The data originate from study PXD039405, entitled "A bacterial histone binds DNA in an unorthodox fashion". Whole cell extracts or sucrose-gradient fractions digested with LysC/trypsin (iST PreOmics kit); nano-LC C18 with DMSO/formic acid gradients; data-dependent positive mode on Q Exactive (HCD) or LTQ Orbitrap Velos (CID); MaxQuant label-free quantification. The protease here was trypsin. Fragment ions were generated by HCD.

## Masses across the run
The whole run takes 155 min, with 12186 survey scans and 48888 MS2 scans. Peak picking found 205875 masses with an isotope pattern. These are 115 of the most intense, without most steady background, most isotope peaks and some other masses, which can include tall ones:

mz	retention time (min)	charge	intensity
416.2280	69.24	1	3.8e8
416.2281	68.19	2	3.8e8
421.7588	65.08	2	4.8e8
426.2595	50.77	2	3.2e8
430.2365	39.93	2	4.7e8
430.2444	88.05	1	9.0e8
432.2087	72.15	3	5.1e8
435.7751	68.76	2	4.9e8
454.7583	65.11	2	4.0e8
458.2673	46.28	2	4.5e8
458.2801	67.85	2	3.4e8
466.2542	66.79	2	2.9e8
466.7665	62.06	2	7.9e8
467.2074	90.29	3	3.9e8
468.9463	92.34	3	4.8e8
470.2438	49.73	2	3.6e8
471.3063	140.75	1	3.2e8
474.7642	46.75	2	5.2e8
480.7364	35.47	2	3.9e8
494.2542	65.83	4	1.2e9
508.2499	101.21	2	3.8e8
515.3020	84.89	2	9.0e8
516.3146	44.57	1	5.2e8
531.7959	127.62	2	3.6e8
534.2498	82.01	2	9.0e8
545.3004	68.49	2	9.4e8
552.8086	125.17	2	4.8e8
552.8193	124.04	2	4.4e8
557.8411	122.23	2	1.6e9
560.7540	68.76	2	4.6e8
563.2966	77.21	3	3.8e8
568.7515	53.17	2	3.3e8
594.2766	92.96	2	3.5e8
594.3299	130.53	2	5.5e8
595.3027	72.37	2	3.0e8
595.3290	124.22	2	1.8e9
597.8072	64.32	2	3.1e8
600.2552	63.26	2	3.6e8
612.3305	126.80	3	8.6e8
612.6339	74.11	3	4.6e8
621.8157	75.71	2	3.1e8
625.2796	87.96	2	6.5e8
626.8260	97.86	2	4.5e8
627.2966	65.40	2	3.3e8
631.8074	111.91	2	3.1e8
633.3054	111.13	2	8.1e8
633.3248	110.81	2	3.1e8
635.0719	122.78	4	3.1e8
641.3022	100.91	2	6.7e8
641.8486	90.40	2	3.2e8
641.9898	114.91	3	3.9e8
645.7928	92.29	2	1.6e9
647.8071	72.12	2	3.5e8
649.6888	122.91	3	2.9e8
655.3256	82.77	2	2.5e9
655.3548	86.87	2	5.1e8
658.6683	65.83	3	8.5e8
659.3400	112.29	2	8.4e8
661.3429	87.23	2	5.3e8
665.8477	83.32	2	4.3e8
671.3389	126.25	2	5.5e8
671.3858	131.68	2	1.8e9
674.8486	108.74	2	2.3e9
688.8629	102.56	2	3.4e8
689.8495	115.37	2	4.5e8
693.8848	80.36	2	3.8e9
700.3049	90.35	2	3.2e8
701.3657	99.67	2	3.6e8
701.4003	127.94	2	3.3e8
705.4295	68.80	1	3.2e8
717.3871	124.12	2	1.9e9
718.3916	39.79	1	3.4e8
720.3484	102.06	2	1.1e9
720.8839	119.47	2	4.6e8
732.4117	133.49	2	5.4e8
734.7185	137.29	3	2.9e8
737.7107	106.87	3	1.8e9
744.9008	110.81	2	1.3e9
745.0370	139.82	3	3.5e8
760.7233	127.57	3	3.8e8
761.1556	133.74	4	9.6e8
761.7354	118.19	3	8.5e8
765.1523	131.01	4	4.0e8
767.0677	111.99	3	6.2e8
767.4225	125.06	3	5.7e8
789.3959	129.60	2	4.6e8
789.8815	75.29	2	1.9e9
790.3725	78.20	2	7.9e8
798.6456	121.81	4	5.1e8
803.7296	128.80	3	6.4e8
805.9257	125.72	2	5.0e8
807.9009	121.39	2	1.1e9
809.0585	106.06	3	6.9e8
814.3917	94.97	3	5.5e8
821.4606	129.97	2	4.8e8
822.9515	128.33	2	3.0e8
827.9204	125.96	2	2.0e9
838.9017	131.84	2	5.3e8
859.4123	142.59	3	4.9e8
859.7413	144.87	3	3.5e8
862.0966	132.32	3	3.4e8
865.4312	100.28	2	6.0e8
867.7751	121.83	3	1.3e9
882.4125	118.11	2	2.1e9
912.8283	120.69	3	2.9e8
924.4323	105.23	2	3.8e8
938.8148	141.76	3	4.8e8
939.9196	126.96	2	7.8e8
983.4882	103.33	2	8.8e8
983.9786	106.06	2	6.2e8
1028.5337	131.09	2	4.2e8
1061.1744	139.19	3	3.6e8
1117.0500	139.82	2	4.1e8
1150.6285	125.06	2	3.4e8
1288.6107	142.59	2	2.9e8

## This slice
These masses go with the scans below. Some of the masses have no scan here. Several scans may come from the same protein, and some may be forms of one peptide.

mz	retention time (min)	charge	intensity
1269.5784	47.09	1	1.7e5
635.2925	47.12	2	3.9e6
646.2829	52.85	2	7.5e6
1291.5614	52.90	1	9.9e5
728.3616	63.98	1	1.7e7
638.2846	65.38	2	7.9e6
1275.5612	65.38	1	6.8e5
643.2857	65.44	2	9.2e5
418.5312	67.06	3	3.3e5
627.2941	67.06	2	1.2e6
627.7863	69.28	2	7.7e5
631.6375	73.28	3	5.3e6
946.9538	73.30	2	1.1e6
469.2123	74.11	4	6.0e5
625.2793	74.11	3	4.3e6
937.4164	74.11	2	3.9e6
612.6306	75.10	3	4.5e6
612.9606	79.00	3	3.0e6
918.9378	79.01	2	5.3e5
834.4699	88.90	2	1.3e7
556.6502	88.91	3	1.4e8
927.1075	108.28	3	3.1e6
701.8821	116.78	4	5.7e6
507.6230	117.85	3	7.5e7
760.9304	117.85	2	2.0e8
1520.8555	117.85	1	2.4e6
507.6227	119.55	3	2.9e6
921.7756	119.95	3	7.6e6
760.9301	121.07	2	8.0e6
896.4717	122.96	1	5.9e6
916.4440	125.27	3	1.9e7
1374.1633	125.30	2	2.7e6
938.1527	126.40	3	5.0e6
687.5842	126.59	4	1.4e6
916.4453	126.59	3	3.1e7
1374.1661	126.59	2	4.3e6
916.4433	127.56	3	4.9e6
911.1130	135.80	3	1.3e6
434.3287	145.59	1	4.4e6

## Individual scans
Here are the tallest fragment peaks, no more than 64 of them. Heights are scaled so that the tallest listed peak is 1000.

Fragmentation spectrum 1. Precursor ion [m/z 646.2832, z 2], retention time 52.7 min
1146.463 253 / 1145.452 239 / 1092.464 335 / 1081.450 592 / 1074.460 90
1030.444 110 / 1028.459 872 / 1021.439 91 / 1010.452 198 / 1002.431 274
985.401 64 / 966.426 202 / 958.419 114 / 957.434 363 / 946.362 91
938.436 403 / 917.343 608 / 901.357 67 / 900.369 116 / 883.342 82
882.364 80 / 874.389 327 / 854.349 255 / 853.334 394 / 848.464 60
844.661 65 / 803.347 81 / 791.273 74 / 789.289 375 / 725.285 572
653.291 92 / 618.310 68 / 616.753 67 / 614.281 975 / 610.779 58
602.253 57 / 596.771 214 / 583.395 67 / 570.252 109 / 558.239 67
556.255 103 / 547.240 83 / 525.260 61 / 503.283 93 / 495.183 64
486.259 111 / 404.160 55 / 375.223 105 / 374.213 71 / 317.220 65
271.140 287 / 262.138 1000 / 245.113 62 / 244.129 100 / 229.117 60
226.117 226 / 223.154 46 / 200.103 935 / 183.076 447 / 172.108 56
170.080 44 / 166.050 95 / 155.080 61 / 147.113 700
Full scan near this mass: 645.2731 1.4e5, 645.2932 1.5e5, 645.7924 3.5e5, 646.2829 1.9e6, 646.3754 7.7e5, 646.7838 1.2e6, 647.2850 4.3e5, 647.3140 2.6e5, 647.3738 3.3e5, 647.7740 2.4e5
Peak assignments: 147.113 y1 +K | 262.138 y2 +D | 375.223 y3 +I | 503.283 y4 +Q | 803.347 y6 +YD[+21.9819] | 874.389 y7 +A | 1092.464 y9 +AM[+15.9949] | 200.103 b2 +AQ | 271.140 b3 +A | 789.289 b7 | 917.343 b8 +Q | 1145.452 b10 +ID | 244.129 y2-H2O | 245.113 y2-NH3 | 486.259 y4-NH3 | 957.434 y8-CH4SO | 1028.459 y9-CH4SO | 1074.460 y9-H2O | 602.253 y10-NH3++ | 183.076 b2-NH3 | 725.285 b7-CH4SO | 966.426 b9-CH4SO | 1081.450 b10-CH4SO | 172.108 a2 | 614.281 p-CH4SO++ | 229.117 int(ID) | 1146.463 b10 isotope
First choice: AQAM[+15.9949]AYDQIDK + a sodium ion in place of a proton (+21.982 Da) (site open) [very likely]
Protein: Elongation factor Tu (tuf, Q6MJ00)

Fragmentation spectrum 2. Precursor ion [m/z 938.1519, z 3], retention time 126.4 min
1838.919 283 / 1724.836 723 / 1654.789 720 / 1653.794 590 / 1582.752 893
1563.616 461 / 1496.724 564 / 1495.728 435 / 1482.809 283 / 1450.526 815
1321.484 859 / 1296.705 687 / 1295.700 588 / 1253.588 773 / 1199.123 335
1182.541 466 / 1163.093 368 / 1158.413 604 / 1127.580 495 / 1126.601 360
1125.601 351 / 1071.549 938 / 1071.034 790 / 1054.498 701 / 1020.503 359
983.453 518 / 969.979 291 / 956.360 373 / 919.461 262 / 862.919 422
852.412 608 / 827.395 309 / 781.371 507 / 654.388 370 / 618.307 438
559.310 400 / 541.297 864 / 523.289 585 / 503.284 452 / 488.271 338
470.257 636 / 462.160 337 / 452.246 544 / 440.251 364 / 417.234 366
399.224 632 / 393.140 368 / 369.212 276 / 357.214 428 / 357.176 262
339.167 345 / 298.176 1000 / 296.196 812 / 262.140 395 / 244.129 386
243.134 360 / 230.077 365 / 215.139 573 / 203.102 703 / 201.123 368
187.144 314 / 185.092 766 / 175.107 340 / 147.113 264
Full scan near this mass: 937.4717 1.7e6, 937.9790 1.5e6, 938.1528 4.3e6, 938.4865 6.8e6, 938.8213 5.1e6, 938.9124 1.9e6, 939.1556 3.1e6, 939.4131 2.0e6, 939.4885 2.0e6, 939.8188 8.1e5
Against scan 1, the neutral mass is about 1520.88 Da heavier. Recurring here: scan 1's y1, y2 and y4.
Peak assignments: 147.113 y1 +K | 262.140 y2 +D | 503.284 y4 +QI | 618.307 y5 +D | 781.371 y6 +Y | 852.412 y7 +A | 983.453 y8 +M | 1054.498 y9 +A | 1182.541 y10 +Q | 1253.588 y11 +A | 1495.728 y13 +GK[+57.0215] | 1582.752 y14 +S | 1653.794 y15 +A | 827.395 y15++ | 1724.836 y16 +A | 862.919 y16++ | 919.461 y17++ +L | 969.979 y18++ +T | 1020.503 y19++ +T | 1071.034 y20++ +T | 1127.580 y21++ +I | 1163.093 y22++ +A | 203.102 b2 +TT | 417.234 b4 +LT | 488.271 b5 +A | 559.310 b6 +A | 244.129 y2-H2O | 357.214 y3-H2O | 185.092 b2-H2O | 298.176 b3-H2O | 399.224 b4-H2O | 470.257 b5-H2O | 541.297 b6-H2O | 654.388 b7-H2O | 175.107 a2 | 187.144 int(TL-CO) | 215.139 int(TL) | 357.176 int(DQI) | 1496.724 y13 isotope | 1654.789 y15 isotope
First choice: TTLTAAITTTLAASGK[+57.0215]AQAMAYDQIDK [likely]
Protein: Elongation factor Tu (tuf, Q6MJ00), if the peptide is right

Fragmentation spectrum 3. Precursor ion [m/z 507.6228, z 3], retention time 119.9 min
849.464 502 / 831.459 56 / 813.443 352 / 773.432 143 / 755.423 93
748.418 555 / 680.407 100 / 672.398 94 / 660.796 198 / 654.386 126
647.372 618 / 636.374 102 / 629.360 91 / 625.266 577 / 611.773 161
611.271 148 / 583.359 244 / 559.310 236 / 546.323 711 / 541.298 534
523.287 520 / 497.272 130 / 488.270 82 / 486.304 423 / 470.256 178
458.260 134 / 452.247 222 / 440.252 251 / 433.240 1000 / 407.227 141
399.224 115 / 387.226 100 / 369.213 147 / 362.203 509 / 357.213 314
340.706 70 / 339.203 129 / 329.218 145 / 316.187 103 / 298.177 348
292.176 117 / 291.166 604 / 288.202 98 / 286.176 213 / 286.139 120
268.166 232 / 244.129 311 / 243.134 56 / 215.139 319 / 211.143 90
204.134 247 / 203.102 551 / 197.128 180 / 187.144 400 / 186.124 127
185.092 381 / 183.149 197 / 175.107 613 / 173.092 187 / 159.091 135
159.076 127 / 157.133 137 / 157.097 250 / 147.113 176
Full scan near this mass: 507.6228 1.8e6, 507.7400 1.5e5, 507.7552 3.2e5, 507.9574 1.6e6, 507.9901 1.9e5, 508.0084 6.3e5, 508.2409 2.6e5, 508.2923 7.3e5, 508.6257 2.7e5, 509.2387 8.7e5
Peak assignments: 147.113 y1 +K | 204.134 y2 +G | 291.166 y3 +S | 362.203 y4 +A | 433.240 y5 +A | 546.323 y6 +L | 647.372 y7 +T | 748.418 y8 +T | 849.464 y9 +T | 203.102 b2 +TT | 316.187 b3 +L | 488.270 b5 +TA | 559.310 b6 +A | 672.398 b7 +I | 773.432 b8 +T | 186.124 y2-H2O | 173.092 y4-NH3++ | 629.360 y7-H2O | 831.459 y9-H2O | 185.092 b2-H2O | 298.177 b3-H2O | 399.224 b4-H2O | 470.256 b5-H2O | 541.298 b6-H2O | 654.386 b7-H2O | 755.423 b8-H2O | 175.107 a2 | 159.076 int(AS) | 187.144 int(TL-CO) | 197.128 int(TL-H2O) | 215.139 int(TL) | 244.129 int(TAA) | 268.166 int(LTA-H2O) | 286.176 int(LTA) | 357.213 int(LTAA) | 387.226 int(TLTA)
First choice: TTLTAAITTTLAASGK [near certain]
Protein: Elongation factor Tu (tuf, Q6MJ00)

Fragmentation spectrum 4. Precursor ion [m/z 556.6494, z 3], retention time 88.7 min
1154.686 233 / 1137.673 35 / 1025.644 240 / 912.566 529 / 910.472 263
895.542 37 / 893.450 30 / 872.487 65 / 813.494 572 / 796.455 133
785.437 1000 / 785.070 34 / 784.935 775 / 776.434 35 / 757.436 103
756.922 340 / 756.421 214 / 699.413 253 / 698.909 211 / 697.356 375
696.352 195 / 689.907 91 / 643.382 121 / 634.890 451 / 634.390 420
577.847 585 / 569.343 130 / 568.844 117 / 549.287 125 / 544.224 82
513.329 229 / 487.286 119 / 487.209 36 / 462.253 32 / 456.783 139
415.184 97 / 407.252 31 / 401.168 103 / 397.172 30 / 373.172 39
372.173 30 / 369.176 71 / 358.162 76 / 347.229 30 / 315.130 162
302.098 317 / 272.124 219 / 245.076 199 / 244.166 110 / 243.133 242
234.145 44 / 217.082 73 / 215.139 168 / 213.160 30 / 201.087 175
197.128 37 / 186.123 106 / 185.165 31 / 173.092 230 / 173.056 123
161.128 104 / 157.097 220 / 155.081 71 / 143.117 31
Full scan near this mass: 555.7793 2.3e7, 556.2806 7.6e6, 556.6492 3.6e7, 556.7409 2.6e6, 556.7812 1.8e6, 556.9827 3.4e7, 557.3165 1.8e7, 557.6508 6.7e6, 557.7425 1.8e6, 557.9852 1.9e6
Peak assignments: 912.566 y8 | 456.783 y8++ | 1025.644 y9 +I | 513.329 y9++ | 1154.686 y10 +E | 577.847 y10++ | 634.390 y11++ +I | 698.909 y12++ +E | 756.421 y13++ +D | 784.935 y14++ +G | 157.097 b2 +VG | 272.124 b3 +D | 401.168 b4 +E | 895.542 y8-NH3 | 1137.673 y10-NH3 | 568.844 y10-H2O++ | 689.907 y12-H2O++ | 373.172 a4 | 302.098 int(GDE) | 358.162 int(DEI) | 372.173 int(EIE) | 415.184 int(GDEI) | 569.343 y10-H2O++ isotope | 634.890 y11++ isotope | 699.413 y12++ isotope | 756.922 y13++ isotope | 785.437 y14++ isotope
First choice: VGDEIEIIGIRPTQK [near certain]
Protein: a variant or close relative of Elongation factor Tu (tuf, Q6MJ00)
Probable co-eluting peptide: AENVFSDLSK, charge 2, m/z 555.28; its peaks: 201.087 b2 | 234.145 y2 | 315.130 b3 | 347.229 y3 | 462.253 y4 | 549.287 y5 | 696.352 y6

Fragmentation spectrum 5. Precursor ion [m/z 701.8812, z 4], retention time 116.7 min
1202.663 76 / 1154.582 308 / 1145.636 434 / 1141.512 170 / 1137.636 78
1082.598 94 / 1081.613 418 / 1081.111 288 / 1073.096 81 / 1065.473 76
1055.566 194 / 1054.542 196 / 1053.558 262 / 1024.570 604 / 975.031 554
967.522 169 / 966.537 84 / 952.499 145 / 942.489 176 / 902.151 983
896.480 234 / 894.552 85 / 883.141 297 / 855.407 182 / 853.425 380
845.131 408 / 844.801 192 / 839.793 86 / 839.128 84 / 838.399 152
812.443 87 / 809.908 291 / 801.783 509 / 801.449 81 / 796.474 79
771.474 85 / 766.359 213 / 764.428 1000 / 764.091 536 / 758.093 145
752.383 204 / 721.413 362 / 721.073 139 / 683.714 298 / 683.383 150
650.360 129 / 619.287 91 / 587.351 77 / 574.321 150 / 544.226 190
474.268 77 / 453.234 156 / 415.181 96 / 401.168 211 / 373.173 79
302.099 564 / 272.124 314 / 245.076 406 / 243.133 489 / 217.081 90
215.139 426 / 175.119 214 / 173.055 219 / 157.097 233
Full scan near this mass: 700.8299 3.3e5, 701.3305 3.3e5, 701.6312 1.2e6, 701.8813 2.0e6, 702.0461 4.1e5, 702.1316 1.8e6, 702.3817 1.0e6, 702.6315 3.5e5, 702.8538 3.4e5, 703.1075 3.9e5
Peak assignments: 175.119 y1 +R | 453.234 y3 +MF | 752.383 y6 +GIE | 853.425 y7 +T | 952.499 y8 +V | 1154.582 y10 +TT | 1024.570 y18++ | 683.383 y18+++ | 1081.111 y19++ +I | 721.073 y19+++ | 1145.636 y20++ +E | 764.091 y20+++ | 801.783 y21+++ +I | 844.801 y22+++ +E | 883.141 y23+++ +D | 902.151 y24+++ +G | 157.097 b2 +VG | 272.124 b3 +D | 401.168 b4 +E | 967.522 b18-NH3++ | 373.173 a4 | 173.055 int(GD) | 215.139 int(EI-CO) | 217.081 int(DE-CO) | 243.133 int(EI) | 245.076 int(DE) | 302.099 int(GDE) | 415.181 int(GDEI) | 683.714 y18+++ isotope | 721.413 y19+++ isotope | 764.428 y20+++ isotope | 845.131 y22+++ isotope | 1081.613 y19++ isotope
First choice: VGDEIEIIGIRPTQKTTVTGIEMFR as its M+1 isotope [near certain]
Protein: a variant or close relative of Elongation factor Tu (tuf, Q6MJ00)

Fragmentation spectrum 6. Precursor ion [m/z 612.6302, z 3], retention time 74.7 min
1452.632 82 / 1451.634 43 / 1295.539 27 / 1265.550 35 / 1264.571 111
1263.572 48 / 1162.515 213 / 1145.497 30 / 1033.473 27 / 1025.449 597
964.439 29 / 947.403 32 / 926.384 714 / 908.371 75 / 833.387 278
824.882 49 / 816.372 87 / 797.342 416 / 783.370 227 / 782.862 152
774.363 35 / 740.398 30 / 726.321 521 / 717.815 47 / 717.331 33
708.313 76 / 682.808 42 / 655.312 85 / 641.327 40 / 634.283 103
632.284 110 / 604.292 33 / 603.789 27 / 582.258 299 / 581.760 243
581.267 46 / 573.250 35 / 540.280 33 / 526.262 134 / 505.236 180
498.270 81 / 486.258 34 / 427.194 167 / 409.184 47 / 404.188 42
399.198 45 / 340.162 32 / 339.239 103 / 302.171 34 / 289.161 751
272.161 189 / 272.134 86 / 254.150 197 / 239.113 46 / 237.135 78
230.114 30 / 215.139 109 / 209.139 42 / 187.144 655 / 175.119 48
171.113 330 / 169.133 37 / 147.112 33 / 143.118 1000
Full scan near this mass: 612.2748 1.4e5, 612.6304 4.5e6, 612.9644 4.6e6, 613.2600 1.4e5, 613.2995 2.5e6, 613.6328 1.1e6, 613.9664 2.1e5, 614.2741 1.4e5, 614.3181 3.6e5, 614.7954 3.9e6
Peak assignments: 175.119 y1 +R | 289.161 y2 +N | 404.188 y3 +D | 505.236 y4 +T | 634.283 y5 +E | 797.342 y6 +Y | 926.384 y7 +E | 1025.449 y8 +V | 1162.515 y9 +H | 581.760 y9++ | 1263.572 y10 +T | 632.284 y10++ | 682.808 y11++ +T | 1451.634 y12 +S | 726.321 y12++ | 782.862 y13++ +I | 833.387 y14++ +T | 171.113 b2 +GI | 272.161 b3 +T | 774.363 b14++ | 272.134 y2-NH3 | 908.371 y7-H2O | 1145.497 y9-NH3 | 573.250 y9-NH3++ | 717.815 y12-NH3++ | 824.882 y14-NH3++ | 254.150 b3-H2O | 143.118 a2 | 187.144 int(IT-CO) | 209.139 int(HV-CO) | 215.139 int(IT) | 237.135 int(HV) | 239.113 int(TH) | 302.171 int(TIS) | 340.162 int(TTH) | 427.194 int(STTH) | 582.258 y9++ isotope | 783.370 y13++ isotope
First choice: GITISTTHVEYETDNR [near certain]
Protein: Elongation factor Tu (tuf, Q6MJ00)

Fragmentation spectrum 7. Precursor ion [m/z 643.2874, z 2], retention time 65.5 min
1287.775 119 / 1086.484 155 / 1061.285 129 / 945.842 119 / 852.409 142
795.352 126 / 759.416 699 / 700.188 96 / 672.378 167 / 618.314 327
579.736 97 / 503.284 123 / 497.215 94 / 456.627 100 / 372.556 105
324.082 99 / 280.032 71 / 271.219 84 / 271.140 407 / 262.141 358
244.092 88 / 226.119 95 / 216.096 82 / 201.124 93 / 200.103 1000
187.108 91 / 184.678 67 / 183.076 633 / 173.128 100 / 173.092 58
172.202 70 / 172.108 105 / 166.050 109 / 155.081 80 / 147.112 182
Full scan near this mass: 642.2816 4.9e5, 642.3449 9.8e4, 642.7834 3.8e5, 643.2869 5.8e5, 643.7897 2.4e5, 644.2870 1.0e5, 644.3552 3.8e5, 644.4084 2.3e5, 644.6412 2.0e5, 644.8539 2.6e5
Peak assignments: 147.112 y1 +K | 262.141 y2 +D | 503.284 y4 +QI | 618.314 y5 +D | 1086.484 y9 | 200.103 b2 +AQ | 271.140 b3 +A | 183.076 b2-NH3 | 172.108 a2 | 244.092 int(DQ)
First choice: AQAM[+15.9949]SYDQIDK [near certain]
Protein: a variant or close relative of Elongation factor Tu (tuf, Q6MJ00)

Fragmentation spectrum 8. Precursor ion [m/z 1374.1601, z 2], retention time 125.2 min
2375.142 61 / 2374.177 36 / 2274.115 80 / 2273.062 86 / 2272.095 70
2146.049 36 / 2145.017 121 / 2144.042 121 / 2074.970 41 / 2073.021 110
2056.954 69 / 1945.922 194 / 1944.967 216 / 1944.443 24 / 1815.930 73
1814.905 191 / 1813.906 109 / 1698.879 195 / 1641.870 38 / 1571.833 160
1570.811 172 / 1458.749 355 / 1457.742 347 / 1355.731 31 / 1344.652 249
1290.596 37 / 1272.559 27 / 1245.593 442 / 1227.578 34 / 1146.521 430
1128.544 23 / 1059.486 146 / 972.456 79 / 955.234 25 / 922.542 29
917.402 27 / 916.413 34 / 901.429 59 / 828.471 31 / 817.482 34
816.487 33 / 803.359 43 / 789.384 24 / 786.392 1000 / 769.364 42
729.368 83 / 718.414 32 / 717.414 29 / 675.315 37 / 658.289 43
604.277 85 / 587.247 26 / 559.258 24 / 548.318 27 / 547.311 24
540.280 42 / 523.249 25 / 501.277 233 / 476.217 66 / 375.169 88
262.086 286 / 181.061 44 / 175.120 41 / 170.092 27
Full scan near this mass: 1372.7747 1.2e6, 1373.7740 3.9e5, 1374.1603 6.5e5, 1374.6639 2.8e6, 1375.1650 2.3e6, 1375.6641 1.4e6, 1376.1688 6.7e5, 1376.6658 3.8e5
Peak assignments: 175.120 y1 +R | 501.277 y4 +PQT | 729.368 y6 +PM | 786.392 y7 +G | 901.429 y8 +D | 972.456 y9 +A | 1059.486 y10 +S | 1146.521 y11 +S | 1245.593 y12 +V | 1344.652 y13 +V | 1457.742 y14 +L | 1570.811 y15 +I | 1641.870 y16 +A | 1698.879 y17 +G | 1813.906 y18 +D | 1944.967 y19 +M | 2073.021 y20 +Q | 2144.042 y21 +A | 2272.095 y23 +GA | 262.086 b2 +NM[+15.9949] | 375.169 b3 +I | 476.217 b4 +T | 604.277 b6 +GA | 675.315 b7 +A | 803.359 b8 +Q | 1290.596 b13 | 769.364 y7-NH3 | 1227.578 y12-H2O | 540.280 b6-CH4SO | 587.247 b6-NH3 | 658.289 b7-NH3 | 916.413 b9-H2O | 1272.559 b13-H2O | 1458.749 y14 isotope | 1814.905 y18 isotope
First choice: NM[+15.9949]ITGAAQMDGAILVVSSADGPMPQTR [near certain]
Protein: Elongation factor Tu (tuf, Q6MJ00)

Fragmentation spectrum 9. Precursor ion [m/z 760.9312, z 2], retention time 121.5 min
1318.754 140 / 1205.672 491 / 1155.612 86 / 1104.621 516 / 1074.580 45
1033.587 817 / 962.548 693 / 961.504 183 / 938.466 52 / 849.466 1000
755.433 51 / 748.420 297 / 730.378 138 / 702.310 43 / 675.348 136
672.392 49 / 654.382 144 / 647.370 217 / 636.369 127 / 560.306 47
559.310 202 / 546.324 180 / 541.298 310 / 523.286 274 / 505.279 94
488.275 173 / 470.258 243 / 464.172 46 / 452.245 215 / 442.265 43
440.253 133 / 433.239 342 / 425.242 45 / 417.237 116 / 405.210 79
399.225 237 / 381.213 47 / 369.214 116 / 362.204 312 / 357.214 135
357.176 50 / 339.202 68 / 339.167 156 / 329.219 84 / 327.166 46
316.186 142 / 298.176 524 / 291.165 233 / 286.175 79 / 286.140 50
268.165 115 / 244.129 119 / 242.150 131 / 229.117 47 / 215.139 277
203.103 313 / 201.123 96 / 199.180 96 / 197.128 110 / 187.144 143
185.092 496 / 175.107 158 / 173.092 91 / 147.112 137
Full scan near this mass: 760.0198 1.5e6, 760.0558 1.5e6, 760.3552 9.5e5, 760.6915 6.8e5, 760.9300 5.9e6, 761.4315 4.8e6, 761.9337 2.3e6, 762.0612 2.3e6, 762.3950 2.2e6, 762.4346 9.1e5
Same neutral mass as scan 3, in a different charge state, but 2 min later. Recurring here: scan 3's y1, y3, y4, y5, y6, y7, y8 and y9.
Peak assignments: 147.112 y1 +K | 291.165 y3 +SG | 362.204 y4 +A | 433.239 y5 +A | 546.324 y6 +L | 647.370 y7 +T | 748.420 y8 +T | 849.466 y9 +T | 425.242 y9++ | 962.548 y10 +I | 1033.587 y11 +A | 1104.621 y12 +A | 1205.672 y13 +T | 1318.754 y14 +L | 203.103 b2 +TT | 316.186 b3 +L | 417.237 b4 +T | 488.275 b5 +A | 559.310 b6 +A | 672.392 b7 +I | 185.092 b2-H2O | 298.176 b3-H2O | 399.225 b4-H2O | 470.258 b5-H2O | 541.298 b6-H2O | 654.382 b7-H2O | 755.433 b8-H2O | 175.107 a2 | 173.092 int(TA) | 187.144 int(TL-CO) | 197.128 int(TL-H2O) | 215.139 int(TL) | 244.129 int(TAA) | 268.165 int(LTA-H2O) | 286.175 int(LTA) | 357.214 int(LTAA)
First choice: TTLTAAITTTLAASGK [near certain]
Protein: Elongation factor Tu (tuf, Q6MJ00)

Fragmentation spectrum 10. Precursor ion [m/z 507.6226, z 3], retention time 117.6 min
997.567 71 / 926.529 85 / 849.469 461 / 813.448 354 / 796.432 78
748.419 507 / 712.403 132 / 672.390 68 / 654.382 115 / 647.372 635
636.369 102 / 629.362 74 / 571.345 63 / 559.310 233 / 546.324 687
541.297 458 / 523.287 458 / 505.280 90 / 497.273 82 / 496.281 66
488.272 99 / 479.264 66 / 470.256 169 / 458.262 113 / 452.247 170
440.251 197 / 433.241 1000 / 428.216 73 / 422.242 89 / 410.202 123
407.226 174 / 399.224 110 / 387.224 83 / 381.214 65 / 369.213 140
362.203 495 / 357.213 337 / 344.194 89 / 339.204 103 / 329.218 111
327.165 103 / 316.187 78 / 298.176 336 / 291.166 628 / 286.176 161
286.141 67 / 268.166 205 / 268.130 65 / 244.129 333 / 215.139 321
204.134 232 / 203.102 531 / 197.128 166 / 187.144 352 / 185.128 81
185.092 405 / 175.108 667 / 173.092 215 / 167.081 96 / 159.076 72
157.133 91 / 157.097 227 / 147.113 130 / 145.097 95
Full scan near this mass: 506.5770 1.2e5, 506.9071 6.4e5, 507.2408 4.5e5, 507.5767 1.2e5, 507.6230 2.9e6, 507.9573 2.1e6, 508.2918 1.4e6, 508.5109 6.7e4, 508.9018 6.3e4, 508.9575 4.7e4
Same precursor as scan 3, but 2 min earlier. Recurring here: that scan's y2, y3, y4, y5, y6, y7, y8 and y9.
Peak assignments: 147.113 y1 +K | 204.134 y2 +G | 291.166 y3 +S | 362.203 y4 +A | 433.241 y5 +A | 546.324 y6 +L | 647.372 y7 +T | 748.419 y8 +T | 849.469 y9 +T | 203.102 b2 +TT | 316.187 b3 +L | 488.272 b5 +TA | 559.310 b6 +A | 672.390 b7 +I | 344.194 y4-H2O | 173.092 y4-NH3++ | 629.362 y7-H2O | 185.092 b2-H2O | 298.176 b3-H2O | 399.224 b4-H2O | 470.256 b5-H2O | 541.297 b6-H2O | 654.382 b7-H2O | 175.108 a2 | 157.133 int(AI-CO) | 159.076 int(AS) | 185.128 int(AI) | 187.144 int(TL-CO) | 197.128 int(TL-H2O) | 215.139 int(TL) | 244.129 int(TAA) | 268.166 int(LTA-H2O) | 286.176 int(LTA) | 357.213 int(LTAA) | 387.224 int(TLTA)
First choice: TTLTAAITTTLAASGK [near certain]
Protein: Elongation factor Tu (tuf, Q6MJ00)

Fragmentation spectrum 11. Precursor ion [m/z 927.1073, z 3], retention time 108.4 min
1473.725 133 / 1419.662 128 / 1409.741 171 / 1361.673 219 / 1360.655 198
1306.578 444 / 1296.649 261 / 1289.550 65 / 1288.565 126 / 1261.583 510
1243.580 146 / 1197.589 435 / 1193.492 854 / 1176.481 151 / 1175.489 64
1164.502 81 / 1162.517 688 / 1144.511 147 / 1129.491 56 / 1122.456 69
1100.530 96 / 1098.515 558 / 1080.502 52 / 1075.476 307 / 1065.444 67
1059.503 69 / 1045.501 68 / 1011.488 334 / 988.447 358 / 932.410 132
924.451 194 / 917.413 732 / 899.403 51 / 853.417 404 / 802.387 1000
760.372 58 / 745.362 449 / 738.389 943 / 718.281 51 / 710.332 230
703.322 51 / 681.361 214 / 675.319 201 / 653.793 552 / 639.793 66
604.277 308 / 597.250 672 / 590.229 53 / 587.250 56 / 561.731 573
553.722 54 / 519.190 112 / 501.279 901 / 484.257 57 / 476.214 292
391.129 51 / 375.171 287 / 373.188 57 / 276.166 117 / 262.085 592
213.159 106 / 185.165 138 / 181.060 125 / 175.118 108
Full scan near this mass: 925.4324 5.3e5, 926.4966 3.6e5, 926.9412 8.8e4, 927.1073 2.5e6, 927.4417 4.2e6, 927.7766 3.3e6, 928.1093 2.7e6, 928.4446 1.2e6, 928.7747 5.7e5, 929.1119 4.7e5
Peak assignments: 175.118 y1 +R | 276.166 y2 +T | 501.279 y4 +PQ | 745.362 y6 +PM[+15.9949] | 373.188 y6++ | 802.387 y7 +G | 917.413 y8 +D | 988.447 y9 +A | 1075.476 y10 +S | 1162.517 y11 +S | 1261.583 y12 +V | 1360.655 y13 +V | 1473.725 y14 +L | 1065.444 b10 | 1122.456 b11 +G | 1193.492 b12 +A | 1306.578 b13 +I | 1419.662 b14 +L | 484.257 y4-NH3 | 738.389 y7-CH4SO | 853.417 y8-CH4SO | 899.403 y8-H2O | 924.451 y9-CH4SO | 1011.488 y10-CH4SO | 1098.515 y11-CH4SO | 1144.511 y11-H2O | 1197.589 y12-CH4SO | 1243.580 y12-H2O | 1296.649 y13-CH4SO | 1409.741 y14-CH4SO | 1175.489 b12-H2O | 1288.565 b13-H2O | 1289.550 b13-NH3 | 185.165 int(LV-CO) | 213.159 int(LV)
First choice: NMITGAAQM[+31.9898]DGAILVVSSADGPM[+15.9949]PQTR [toss-up]; NM[+31.9898]ITGAAQMDGAILVVSSADGPM[+15.9949]PQTR [long shot]
The doubt is over which residue is modified.
Protein: Elongation factor Tu (tuf, Q6MJ00)

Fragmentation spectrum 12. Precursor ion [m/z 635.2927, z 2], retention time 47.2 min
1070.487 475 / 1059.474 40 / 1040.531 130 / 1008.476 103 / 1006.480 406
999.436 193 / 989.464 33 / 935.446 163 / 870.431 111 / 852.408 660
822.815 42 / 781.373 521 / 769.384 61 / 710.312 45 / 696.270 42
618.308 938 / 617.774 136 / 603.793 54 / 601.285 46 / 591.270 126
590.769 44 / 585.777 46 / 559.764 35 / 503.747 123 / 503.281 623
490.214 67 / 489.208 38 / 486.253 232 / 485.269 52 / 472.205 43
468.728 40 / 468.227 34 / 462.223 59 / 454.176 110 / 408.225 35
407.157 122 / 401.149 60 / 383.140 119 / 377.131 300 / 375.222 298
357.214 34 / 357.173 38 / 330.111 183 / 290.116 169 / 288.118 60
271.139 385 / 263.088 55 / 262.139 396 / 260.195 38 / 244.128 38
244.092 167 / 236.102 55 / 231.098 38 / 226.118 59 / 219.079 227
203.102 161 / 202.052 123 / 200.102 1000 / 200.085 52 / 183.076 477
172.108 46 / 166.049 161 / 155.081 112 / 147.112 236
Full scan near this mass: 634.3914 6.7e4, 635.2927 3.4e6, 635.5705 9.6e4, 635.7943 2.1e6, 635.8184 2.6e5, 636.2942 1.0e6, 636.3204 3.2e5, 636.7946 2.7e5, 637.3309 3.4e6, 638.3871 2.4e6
Relative to scan 1, this peptide measures about 21.98 Da lighter. The peaks in common include that scan's b2, b3, y1, y2, y3 and y4. Shifted by that mass: scan 1's y6 to 781.373, y7 to 852.408, y9 to 1070.487.
Peak assignments: 147.112 y1 +K | 262.139 y2 +D | 375.222 y3 +I | 503.281 y4 +Q | 618.308 y5 +D | 781.373 y6 +Y | 852.408 y7 +A | 999.436 y8 +M[+15.9949] | 1070.487 y9 +A | 200.102 b2 +AQ | 271.139 b3 +A | 489.208 b5 +M[+15.9949]A | 244.128 y2-H2O | 357.214 y3-H2O | 485.269 y4-H2O | 486.253 y4-NH3 | 601.285 y5-NH3 | 935.446 y8-CH4SO | 1006.480 y9-CH4SO | 590.769 y10-H2O++ | 183.076 b2-NH3 | 401.149 b4-NH3 | 1059.474 b10-CH4SO | 172.108 a2 | 219.079 int(AM[+15.9949]) | 244.092 int(DQ) | 290.116 int(AM[+15.9949]A) | 357.173 int(DQI) | 407.157 int(YDQ) | 472.205 int(DQID)
First choice: AQAM[+15.9949]AYDQIDK [near certain]
Protein: Elongation factor Tu (tuf, Q6MJ00)

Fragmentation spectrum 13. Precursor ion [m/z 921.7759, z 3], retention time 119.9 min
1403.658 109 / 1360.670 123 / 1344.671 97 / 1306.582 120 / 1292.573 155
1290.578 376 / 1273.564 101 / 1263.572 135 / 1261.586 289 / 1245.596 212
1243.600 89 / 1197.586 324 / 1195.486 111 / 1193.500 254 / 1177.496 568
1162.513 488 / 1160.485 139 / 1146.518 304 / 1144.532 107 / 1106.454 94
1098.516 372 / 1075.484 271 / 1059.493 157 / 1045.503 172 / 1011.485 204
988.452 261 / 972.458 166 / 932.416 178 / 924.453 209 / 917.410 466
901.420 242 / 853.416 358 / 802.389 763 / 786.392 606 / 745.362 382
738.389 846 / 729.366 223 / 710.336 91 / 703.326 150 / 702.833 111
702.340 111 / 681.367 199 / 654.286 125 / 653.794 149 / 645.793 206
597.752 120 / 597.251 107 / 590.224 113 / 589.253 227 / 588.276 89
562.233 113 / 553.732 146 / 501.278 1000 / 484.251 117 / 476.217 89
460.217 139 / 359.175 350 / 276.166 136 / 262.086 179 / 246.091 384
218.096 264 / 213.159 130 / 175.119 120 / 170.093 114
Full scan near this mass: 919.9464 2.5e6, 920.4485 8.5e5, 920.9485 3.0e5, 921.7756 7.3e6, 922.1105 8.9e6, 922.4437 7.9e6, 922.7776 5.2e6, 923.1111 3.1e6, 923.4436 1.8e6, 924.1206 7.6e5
Relative to scan 8, this peptide measures about 16.00 Da heavier. Shared peaks include scan 8's b13, y1 and y4. Moved by the same mass: that scan's y6 to 745.362, y7 to 802.389, y8 to 917.410, y9 to 988.452, y10 to 1075.484.
Peak assignments: 175.119 y1 +R | 276.166 y2 +T | 501.278 y4 +PQ | 745.362 y6 +PM[+15.9949] | 802.389 y7 +G | 917.410 y8 +D | 988.452 y9 +A | 1075.484 y10 +S | 1162.513 y11 +S | 1261.586 y12 +V | 246.091 b2 +NM | 359.175 b3 +I | 460.217 b4 +T | 588.276 b6 +GA | 1106.454 b11 | 1177.496 b12 +A | 1290.578 b13 +I | 1403.658 b14 +L | 484.251 y4-NH3 | 681.367 y6-CH4SO | 738.389 y7-CH4SO | 853.416 y8-CH4SO | 924.453 y9-CH4SO | 1011.485 y10-CH4SO | 1098.516 y11-CH4SO | 1197.586 y12-CH4SO | 1273.564 b13-NH3 | 218.096 a2 | 213.159 int(LV)
First choice: NMITGAAQM[+15.9949]DGAILVVSSADGPM[+15.9949]PQTR [near certain]
Protein: Elongation factor Tu (tuf, Q6MJ00)

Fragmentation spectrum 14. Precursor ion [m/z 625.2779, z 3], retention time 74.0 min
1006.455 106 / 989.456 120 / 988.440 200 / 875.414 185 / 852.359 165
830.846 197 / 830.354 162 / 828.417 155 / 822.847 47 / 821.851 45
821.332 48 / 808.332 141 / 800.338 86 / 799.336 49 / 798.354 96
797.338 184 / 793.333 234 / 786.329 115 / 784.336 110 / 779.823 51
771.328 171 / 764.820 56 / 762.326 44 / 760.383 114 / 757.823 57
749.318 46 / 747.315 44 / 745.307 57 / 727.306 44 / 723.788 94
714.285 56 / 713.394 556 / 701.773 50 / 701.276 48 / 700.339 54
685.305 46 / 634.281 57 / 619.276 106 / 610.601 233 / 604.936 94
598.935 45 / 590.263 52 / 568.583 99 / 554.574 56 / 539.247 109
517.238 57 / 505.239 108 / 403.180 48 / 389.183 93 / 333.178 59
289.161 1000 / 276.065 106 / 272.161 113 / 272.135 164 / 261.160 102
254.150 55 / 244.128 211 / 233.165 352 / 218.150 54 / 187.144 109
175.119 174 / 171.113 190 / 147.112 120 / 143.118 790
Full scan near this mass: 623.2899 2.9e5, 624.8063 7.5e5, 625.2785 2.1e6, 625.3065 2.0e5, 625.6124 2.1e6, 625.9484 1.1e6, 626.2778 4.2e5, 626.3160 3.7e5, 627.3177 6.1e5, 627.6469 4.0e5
Relative to scan 6, this peptide measures about 37.94 Da heavier. Recurring here: that scan's b2, b3, y1, y2, y4, y5 and y6. Moved by the same mass, divided by the ion's charge: scan 6's b14++ to 793.333, y11++ to 701.773, y12++ to 745.307, y14++ to 852.359.
Peak assignments: 175.119 y1 +R | 289.161 y2 +N | 505.239 y4 +TD | 634.281 y5 +E | 797.338 y6 +Y | 701.773 y11++ | 745.307 y12++ +S | 852.359 y14++ +TI | 171.113 b2 +GI | 272.161 b3 +T | 539.247 b10++ | 685.305 b12++ +YE | 793.333 b14++ +TD | 272.135 y2-NH3 | 254.150 b3-H2O | 784.336 b14-H2O++ | 143.118 a2 | 619.276 p-H2O+++
First choice: GITISTTHVEYETDNR + a calcium ion in place of two protons (+37.947 Da) (site open) [very likely]
Protein: Elongation factor Tu (tuf, Q6MJ00)

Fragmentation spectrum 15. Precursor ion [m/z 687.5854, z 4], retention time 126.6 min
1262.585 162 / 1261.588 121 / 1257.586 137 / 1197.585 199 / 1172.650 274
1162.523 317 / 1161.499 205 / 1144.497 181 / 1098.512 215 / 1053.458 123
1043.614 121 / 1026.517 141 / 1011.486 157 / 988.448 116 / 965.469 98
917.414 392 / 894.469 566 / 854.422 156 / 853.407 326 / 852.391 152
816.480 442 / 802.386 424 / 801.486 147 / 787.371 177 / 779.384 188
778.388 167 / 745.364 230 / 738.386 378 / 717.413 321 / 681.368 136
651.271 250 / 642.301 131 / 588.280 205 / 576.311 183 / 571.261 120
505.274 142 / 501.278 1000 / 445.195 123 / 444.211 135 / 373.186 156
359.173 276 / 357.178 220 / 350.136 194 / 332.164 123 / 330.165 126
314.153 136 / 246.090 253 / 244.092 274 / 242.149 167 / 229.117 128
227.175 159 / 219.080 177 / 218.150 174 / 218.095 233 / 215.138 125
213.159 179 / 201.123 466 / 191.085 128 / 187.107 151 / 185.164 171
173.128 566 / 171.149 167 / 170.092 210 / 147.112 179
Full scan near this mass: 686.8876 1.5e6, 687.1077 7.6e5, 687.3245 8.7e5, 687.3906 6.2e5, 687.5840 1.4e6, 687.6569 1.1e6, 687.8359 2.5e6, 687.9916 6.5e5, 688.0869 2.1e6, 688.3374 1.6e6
Compared with scan 13, the neutral mass is about 15.99 Da lighter. Recurring here: scan 13's b6, y4, y6, y7, y8, y9, y11 and y12. Shifted by that mass: scan 13's b12 to 1161.499.
Peak assignments: 501.278 y4 | 745.364 y6 +PM[+15.9949] | 373.186 y6++ | 802.386 y7 +G | 917.414 y8 +D | 988.448 y9 +A | 1162.523 y11 +SS | 1261.588 y12 +V | 246.090 b2 +NM | 359.173 b3 +I | 588.280 b6 +TGA | 787.371 b8 +AQ | 1161.499 b12 | 681.368 y6-CH4SO | 738.386 y7-CH4SO | 1011.486 y10-CH4SO | 1098.512 y11-CH4SO | 1197.585 y12-CH4SO | 218.095 a2 | 242.149 int(GAI) | 244.092 int(DGA) | 357.178 int(DGAI) | 1262.585 y12 isotope
First choice: NMITGAAQMDGAILVVSSADGPM[+15.9949]PQTR [very likely]
Protein: Elongation factor Tu (tuf, Q6MJ00)
Probable co-eluting peptide: EIDSEHVDQILAMATSAAR, charge 3, m/z 686.34; its peaks: 445.195 b4 | 505.274 y5 | 576.311 y6 | 778.388 y8

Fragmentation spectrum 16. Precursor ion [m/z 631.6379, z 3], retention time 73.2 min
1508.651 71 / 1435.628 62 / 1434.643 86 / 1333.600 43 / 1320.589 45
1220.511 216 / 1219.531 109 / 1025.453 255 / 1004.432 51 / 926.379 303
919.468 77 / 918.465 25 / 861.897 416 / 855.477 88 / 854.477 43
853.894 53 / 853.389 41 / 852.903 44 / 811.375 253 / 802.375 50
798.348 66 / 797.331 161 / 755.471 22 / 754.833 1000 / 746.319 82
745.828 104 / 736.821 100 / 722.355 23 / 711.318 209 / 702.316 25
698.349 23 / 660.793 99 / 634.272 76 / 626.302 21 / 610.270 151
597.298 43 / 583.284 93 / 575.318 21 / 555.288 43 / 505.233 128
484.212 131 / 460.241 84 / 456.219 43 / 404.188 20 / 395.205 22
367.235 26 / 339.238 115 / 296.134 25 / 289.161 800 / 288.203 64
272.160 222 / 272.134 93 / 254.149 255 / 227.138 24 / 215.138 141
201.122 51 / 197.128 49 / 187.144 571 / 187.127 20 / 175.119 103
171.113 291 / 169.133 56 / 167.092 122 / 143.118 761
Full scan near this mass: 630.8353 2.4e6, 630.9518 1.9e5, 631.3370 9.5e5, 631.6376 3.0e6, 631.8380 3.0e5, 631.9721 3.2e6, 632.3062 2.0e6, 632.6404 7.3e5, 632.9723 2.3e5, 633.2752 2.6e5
Compared with scan 6, the neutral mass is about 57.02 Da heavier. The peaks in common include that scan's b3, y1, y2, y3, y4, y5, y7 and y8. Shifted by that mass, divided by the ion's charge: that scan's y9 to 1219.531, y9++ to 610.270, y10 to 1320.589, y10++ to 660.793, y11++ to 711.318.
Peak assignments: 175.119 y1 +R | 289.161 y2 +N | 404.188 y3 +D | 505.233 y4 +T | 634.272 y5 +E | 926.379 y7 +EY | 1025.453 y8 +V | 1219.531 y9 +H[+57.0215] | 610.270 y9++ | 1320.589 y10 +T | 660.793 y10++ | 711.318 y11++ +T | 1508.651 y12 +S | 754.833 y12++ | 811.375 y13++ +I | 861.897 y14++ +T | 171.113 b2 +GI | 272.160 b3 +T | 272.134 y2-NH3 | 702.316 y11-H2O++ | 745.828 y12-H2O++ | 746.319 y12-NH3++ | 802.375 y13-H2O++ | 853.389 y14-NH3++ | 254.149 b3-H2O | 367.235 b4-H2O | 143.118 a2 | 187.144 int(IT-CO) | 197.128 int(IT-H2O) | 201.122 int(IS) | 215.138 int(IT) | 296.134 int(TH[+57.0215]) | 395.205 int(TH[+57.0215]V) | 484.212 int(STTH[+57.0215]) | 853.894 y14-NH3++ isotope
First choice: GITISTTH[+57.0215]VEYETDNR [very likely]
Protein: Elongation factor Tu (tuf, Q6MJ00)

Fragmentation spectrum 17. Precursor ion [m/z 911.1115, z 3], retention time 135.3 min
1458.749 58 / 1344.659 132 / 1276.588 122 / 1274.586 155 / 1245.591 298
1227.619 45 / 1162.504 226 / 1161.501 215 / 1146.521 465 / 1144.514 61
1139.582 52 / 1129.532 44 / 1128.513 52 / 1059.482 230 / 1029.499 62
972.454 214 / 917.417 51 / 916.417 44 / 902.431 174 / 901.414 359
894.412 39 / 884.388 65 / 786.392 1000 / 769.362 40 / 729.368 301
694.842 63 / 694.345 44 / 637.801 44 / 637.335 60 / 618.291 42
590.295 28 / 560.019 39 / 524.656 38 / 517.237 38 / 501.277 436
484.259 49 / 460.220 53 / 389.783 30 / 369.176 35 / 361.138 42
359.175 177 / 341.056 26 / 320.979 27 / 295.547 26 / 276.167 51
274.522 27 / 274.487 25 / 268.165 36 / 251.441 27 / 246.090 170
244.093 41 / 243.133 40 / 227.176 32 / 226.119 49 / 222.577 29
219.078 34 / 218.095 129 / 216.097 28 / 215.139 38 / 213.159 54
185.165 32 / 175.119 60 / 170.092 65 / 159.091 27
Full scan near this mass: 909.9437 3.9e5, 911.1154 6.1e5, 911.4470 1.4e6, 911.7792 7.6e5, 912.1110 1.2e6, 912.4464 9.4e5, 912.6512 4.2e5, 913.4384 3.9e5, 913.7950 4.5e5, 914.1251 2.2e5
Against scan 8, the neutral mass is about 15.99 Da lighter. Recurring here: that scan's y6, y7, y8, y9, y10, y11, y12 and y13. Moved by the same mass: that scan's b2 to 246.090, b3 to 359.175, b4 to 460.220, b13 to 1274.586.
Peak assignments: 175.119 y1 +R | 276.167 y2 +T | 501.277 y4 +PQ | 729.368 y6 +PM | 786.392 y7 +G | 901.414 y8 +D | 972.454 y9 +A | 1059.482 y10 +S | 1146.521 y11 +S | 1245.591 y12 +V | 1344.659 y13 +V | 246.090 b2 +NM | 359.175 b3 +I | 460.220 b4 +T | 1161.501 b12 | 1274.586 b13 +I | 884.388 y8-NH3 | 1128.513 y11-H2O | 769.362 b8-H2O | 218.095 a2 | 185.165 int(LV-CO) | 213.159 int(LV) | 215.139 int(IT) | 226.119 int(PQ) | 227.176 int(IL) | 244.093 int(DGA) | 361.138 int(SSAD) | 1162.504 b12 isotope
First choice: NMITGAAQMDGAILVVSSADGPMPQTR [near certain]
Protein: Elongation factor Tu (tuf, Q6MJ00)

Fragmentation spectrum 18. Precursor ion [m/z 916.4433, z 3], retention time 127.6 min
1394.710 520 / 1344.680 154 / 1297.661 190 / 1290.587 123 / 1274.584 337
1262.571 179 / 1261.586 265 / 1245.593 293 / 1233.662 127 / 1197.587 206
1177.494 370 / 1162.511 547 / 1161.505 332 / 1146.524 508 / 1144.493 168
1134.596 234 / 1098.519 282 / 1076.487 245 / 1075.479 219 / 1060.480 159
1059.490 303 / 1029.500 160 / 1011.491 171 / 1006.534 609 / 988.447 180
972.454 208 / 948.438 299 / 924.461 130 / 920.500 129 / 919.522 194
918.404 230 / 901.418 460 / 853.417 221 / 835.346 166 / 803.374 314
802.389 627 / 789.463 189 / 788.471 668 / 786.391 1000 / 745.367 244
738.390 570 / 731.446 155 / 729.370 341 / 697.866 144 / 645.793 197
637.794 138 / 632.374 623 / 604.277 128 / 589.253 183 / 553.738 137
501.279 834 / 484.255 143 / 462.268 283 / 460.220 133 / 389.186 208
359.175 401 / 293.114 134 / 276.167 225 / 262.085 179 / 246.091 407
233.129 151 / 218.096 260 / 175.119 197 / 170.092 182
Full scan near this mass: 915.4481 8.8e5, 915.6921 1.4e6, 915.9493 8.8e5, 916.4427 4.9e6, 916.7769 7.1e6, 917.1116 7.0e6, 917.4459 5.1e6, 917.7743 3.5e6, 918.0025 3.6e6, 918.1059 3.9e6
The same neutral mass as scan 8, at another charge, but 2 min later. A modification may sit on another residue here, which would move the fragments between the two sites. The peaks in common include that scan's y4, y6, y7, y8, y9, y10, y11 and y12.
Peak assignments: 175.119 y1 +R | 276.167 y2 +T | 501.279 y4 +PQ | 729.370 y6 +PM | 786.391 y7 +G | 901.418 y8 +D | 972.454 y9 +A | 1059.490 y10 +S | 1146.524 y11 +S | 1245.593 y12 +V | 246.091 b2 +NM | 359.175 b3 +I | 460.220 b4 +T | 1177.494 b12 | 1290.587 b13 +I | 484.255 y4-NH3 | 218.096 a2
First choice: NMITGAAQM[+15.9949]DGAILVVSSADGPMPQTR [toss-up]; NM[+15.9949]ITGAAQMDGAILVVSSADGPMPQTR [toss-up]
The doubt is over which residue is modified.
Protein: Elongation factor Tu (tuf, Q6MJ00)

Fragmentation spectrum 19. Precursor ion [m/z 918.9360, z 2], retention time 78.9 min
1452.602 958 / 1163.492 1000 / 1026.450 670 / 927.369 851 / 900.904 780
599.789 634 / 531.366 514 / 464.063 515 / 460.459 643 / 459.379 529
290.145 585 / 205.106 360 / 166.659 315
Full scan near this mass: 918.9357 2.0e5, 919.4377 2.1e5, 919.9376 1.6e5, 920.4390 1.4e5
Against scan 6, the neutral mass is about 0.99 Da heavier. Shifted by that mass: that scan's y2 to 290.145, y7 to 927.369, y8 to 1026.450, y9 to 1163.492, y12 to 1452.602.
Peak assignments: 290.145 y2 +N[+0.9840]R | 927.369 y7 | 1026.450 y8 +V | 1163.492 y9 +H | 1452.602 y12 +STT
First choice: GITISTTHVEYETDN[+0.9840]R [very likely]
Protein: Elongation factor Tu (tuf, Q6MJ00)

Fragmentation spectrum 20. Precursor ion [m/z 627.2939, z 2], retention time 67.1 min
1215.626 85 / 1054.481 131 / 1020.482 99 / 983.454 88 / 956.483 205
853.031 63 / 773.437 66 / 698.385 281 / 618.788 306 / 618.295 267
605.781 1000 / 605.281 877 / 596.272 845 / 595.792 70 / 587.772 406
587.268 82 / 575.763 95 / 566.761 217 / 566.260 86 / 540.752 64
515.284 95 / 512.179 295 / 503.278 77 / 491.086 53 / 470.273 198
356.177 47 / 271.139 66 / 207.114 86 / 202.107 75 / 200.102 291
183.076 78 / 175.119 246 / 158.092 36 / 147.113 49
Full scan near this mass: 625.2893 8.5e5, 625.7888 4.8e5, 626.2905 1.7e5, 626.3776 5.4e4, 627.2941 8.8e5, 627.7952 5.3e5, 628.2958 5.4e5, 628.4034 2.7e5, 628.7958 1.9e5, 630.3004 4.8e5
Compared with scan 12, the neutral mass is about 16.00 Da lighter. Recurring here: that scan's b2, b3, y1 and y4. Shifted by that mass: that scan's y8 to 983.454, y9 to 1054.481.
Peak assignments: 147.113 y1 +K | 503.278 y4 +QID | 983.454 y8 | 1054.481 y9 +A | 200.102 b2 +AQ | 271.139 b3 +A | 183.076 b2-NH3 | 618.295 p-H2O++ | 618.788 p-NH3++
First choice: AQAMAYDQIDK [very likely]
Protein: Elongation factor Tu (tuf, Q6MJ00)

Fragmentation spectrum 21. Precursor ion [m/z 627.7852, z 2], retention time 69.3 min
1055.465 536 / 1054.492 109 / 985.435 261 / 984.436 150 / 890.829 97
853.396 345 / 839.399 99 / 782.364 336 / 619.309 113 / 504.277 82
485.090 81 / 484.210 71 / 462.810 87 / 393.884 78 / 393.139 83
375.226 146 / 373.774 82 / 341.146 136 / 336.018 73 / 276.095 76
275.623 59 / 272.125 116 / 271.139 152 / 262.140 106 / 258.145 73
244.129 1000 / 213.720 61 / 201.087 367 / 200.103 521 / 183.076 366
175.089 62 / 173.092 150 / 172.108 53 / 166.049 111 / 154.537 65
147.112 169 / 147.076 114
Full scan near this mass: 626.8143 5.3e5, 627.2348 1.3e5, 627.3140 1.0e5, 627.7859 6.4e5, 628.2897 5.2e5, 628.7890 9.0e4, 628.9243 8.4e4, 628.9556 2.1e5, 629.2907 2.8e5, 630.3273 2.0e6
Relative to scan 20, this peptide measures about 0.98 Da heavier. Recurring here: scan 20's b2, b3 and y1. Shifted by that mass: scan 20's y8 to 984.436, y9 to 1055.465.
Peak assignments: 147.112 y1 +K | 262.140 y2 +D | 375.226 y3 +I | 782.364 y6 +YDQ[+0.9840] | 853.396 y7 +A | 984.436 y8 +M | 1055.465 y9 +A | 200.103 b2 +AQ | 271.139 b3 +A | 244.129 y2-H2O | 484.210 y8-NH3++ | 183.076 b2-NH3 | 172.108 a2
First choice: AQAMAYDQ[+0.9840]IDK [near certain]
Protein: Elongation factor Tu (tuf, Q6MJ00)

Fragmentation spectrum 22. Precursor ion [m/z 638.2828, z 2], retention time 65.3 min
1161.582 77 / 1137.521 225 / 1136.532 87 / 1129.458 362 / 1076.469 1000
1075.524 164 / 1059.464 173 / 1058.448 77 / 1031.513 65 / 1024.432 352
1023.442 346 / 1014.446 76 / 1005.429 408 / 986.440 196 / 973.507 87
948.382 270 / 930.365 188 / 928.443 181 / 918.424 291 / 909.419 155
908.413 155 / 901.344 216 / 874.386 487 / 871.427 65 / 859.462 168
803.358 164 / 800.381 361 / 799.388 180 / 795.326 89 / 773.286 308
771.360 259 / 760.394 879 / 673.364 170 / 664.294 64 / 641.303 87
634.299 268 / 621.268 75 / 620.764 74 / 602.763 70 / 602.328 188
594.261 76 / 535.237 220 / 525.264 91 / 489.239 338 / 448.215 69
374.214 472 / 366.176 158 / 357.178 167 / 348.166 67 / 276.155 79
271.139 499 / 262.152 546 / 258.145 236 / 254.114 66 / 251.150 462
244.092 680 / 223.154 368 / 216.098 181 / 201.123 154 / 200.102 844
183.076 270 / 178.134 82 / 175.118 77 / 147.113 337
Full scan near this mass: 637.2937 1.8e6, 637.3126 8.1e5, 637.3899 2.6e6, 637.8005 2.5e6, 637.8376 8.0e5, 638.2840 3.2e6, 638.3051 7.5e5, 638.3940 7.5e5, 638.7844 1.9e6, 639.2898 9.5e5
Against scan 1, the neutral mass is about 16.00 Da lighter. The peaks in common include scan 1's b2, b3, y1, y6 and y7. Shifted by that mass: scan 1's b7 to 773.286, b8 to 901.344, b10 to 1129.458, y9 to 1076.469.
Peak assignments: 147.113 y1 +K | 803.358 y6 | 874.386 y7 +A | 1005.429 y8 +M | 1076.469 y9 +A | 602.763 y10++ +Q | 200.102 b2 +AQ | 271.139 b3 +A | 773.286 b7 | 901.344 b8 +Q | 1129.458 b10 +ID | 1058.448 y9-H2O | 183.076 b2-NH3 | 254.114 b3-NH3 | 357.178 int(QID)
First choice: AQAMAYDQIDK with a sodium ion in place of a proton (+21.982 Da); the site is not settled [very likely]
Protein: Elongation factor Tu (tuf, Q6MJ00)

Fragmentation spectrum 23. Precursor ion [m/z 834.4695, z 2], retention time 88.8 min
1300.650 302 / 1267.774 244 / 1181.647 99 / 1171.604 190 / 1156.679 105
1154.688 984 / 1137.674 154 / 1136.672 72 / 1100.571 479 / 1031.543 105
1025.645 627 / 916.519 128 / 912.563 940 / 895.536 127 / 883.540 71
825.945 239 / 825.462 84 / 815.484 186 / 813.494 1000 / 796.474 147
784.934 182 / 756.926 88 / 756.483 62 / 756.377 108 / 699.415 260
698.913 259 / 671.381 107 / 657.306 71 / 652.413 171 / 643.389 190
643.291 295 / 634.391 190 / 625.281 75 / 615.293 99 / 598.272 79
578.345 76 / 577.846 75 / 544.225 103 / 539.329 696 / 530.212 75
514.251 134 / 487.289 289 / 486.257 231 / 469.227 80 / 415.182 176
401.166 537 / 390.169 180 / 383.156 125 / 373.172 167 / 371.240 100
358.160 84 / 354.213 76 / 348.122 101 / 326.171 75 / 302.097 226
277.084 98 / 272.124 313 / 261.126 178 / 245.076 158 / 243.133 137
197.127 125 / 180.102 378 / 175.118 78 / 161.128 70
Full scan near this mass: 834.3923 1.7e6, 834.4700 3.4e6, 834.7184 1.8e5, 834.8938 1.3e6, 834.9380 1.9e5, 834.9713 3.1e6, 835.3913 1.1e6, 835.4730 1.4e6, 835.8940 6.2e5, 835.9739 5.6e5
Same neutral mass as scan 4, in a different charge state and at about the same time. Recurring here: scan 4's b4, y8, y9, y10, y10++, y11++, y12++ and y14++.
Peak assignments: 912.563 y8 | 1025.645 y9 +I | 1154.688 y10 +E | 577.846 y10++ | 1267.774 y11 +I | 634.391 y11++ | 698.913 y12++ +E | 784.934 y14++ +GD | 272.124 b3 +VGD | 401.166 b4 +E | 514.251 b5 +I | 643.291 b6 +E | 756.377 b7 +I | 895.536 y8-NH3 | 1136.672 y10-H2O | 383.156 b4-H2O | 625.281 b6-H2O | 373.172 a4 | 486.257 a5 | 615.293 a6 | 825.462 p-H2O++ | 243.133 int(EI) | 245.076 int(DE) | 302.097 int(GDE) | 358.160 int(DEI) | 415.182 int(GDEI) | 578.345 y10++ isotope | 699.415 y12++ isotope
First choice: VGDEIEIIGIRPTQK [very likely]
Protein: a variant or close relative of Elongation factor Tu (tuf, Q6MJ00)

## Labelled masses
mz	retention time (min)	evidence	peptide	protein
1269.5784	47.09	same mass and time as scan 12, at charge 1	AQAM[+15.9949]AYDQIDK	tuf
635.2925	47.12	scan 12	AQAM[+15.9949]AYDQIDK	tuf
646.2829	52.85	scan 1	AQAM[+15.9949]AYDQIDK with a sodium ion in place of a proton (+21.982 Da) (unlocalised)	tuf
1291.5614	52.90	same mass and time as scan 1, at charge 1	AQAM[+15.9949]AYDQIDK + a sodium ion in place of a proton (+21.982 Da) (site open)	tuf
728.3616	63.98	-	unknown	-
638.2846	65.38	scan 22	AQAMAYDQIDK and a sodium ion in place of a proton (+21.982 Da), position not fixed by the fragments	tuf
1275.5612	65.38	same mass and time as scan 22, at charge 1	AQAMAYDQIDK and a sodium ion in place of a proton (+21.982 Da), position not fixed by the fragments	tuf
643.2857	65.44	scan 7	AQAM[+15.9949]SYDQIDK	a variant or close relative of tuf
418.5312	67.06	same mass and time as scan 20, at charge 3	AQAMAYDQIDK	tuf
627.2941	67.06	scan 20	AQAMAYDQIDK	tuf
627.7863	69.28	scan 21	AQAMAYDQ[+0.9840]IDK	tuf
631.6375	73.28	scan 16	GITISTTH[+57.0215]VEYETDNR	tuf
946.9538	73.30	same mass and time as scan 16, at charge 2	GITISTTH[+57.0215]VEYETDNR	tuf
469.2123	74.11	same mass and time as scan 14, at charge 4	GITISTTHVEYETDNR plus a calcium ion in place of two protons (+37.947 Da), site not determined	tuf
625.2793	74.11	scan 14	GITISTTHVEYETDNR, carrying a calcium ion in place of two protons (+37.947 Da) at an undetermined site	tuf
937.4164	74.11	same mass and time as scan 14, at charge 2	GITISTTHVEYETDNR plus a calcium ion in place of two protons (+37.947 Da), site not determined	tuf
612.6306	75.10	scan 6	GITISTTHVEYETDNR	tuf
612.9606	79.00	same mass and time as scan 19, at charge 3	GITISTTHVEYETDN[+0.9840]R	tuf
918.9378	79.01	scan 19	GITISTTHVEYETDN[+0.9840]R	tuf
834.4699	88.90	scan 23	VGDEIEIIGIRPTQK	a variant or close relative of tuf
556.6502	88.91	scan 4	VGDEIEIIGIRPTQK	a variant or close relative of tuf
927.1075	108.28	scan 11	NMITGAAQM[+31.9898]DGAILVVSSADGPM[+15.9949]PQTR (site uncertain)	tuf
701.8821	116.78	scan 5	VGDEIEIIGIRPTQKTTVTGIEMFR as its M+1 isotope	a variant or close relative of tuf
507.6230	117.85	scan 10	TTLTAAITTTLAASGK	tuf
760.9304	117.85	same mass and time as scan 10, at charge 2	TTLTAAITTTLAASGK	tuf
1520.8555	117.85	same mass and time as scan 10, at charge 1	TTLTAAITTTLAASGK	tuf
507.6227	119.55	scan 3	TTLTAAITTTLAASGK	tuf
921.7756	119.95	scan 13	NMITGAAQM[+15.9949]DGAILVVSSADGPM[+15.9949]PQTR	tuf
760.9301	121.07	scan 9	TTLTAAITTTLAASGK	tuf
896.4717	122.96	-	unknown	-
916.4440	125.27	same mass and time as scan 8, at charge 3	NM[+15.9949]ITGAAQMDGAILVVSSADGPMPQTR	tuf
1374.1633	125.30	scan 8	NM[+15.9949]ITGAAQMDGAILVVSSADGPMPQTR	tuf
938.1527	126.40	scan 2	TTLTAAITTTLAASGK[+57.0215]AQAMAYDQIDK (uncertain)	tuf, if the peptide is right
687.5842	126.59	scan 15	NMITGAAQMDGAILVVSSADGPM[+15.9949]PQTR	tuf
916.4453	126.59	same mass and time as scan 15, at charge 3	NMITGAAQMDGAILVVSSADGPM[+15.9949]PQTR	tuf
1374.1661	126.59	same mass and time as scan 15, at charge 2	NMITGAAQMDGAILVVSSADGPM[+15.9949]PQTR	tuf
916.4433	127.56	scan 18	NMITGAAQM[+15.9949]DGAILVVSSADGPMPQTR (site uncertain)	tuf
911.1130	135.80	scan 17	NMITGAAQMDGAILVVSSADGPMPQTR	tuf
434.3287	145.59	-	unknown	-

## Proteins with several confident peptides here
- Scans 1, 3, 4, 5, 6, 7, 8, 9, 10, 11, 12, 13, 14, 15, 16, 17, 18, 19, 20, 21, 22 and 23: 7 peptides of Elongation factor Tu (tuf, Q6MJ00) or of its close relatives. Scan 2 may belong here too.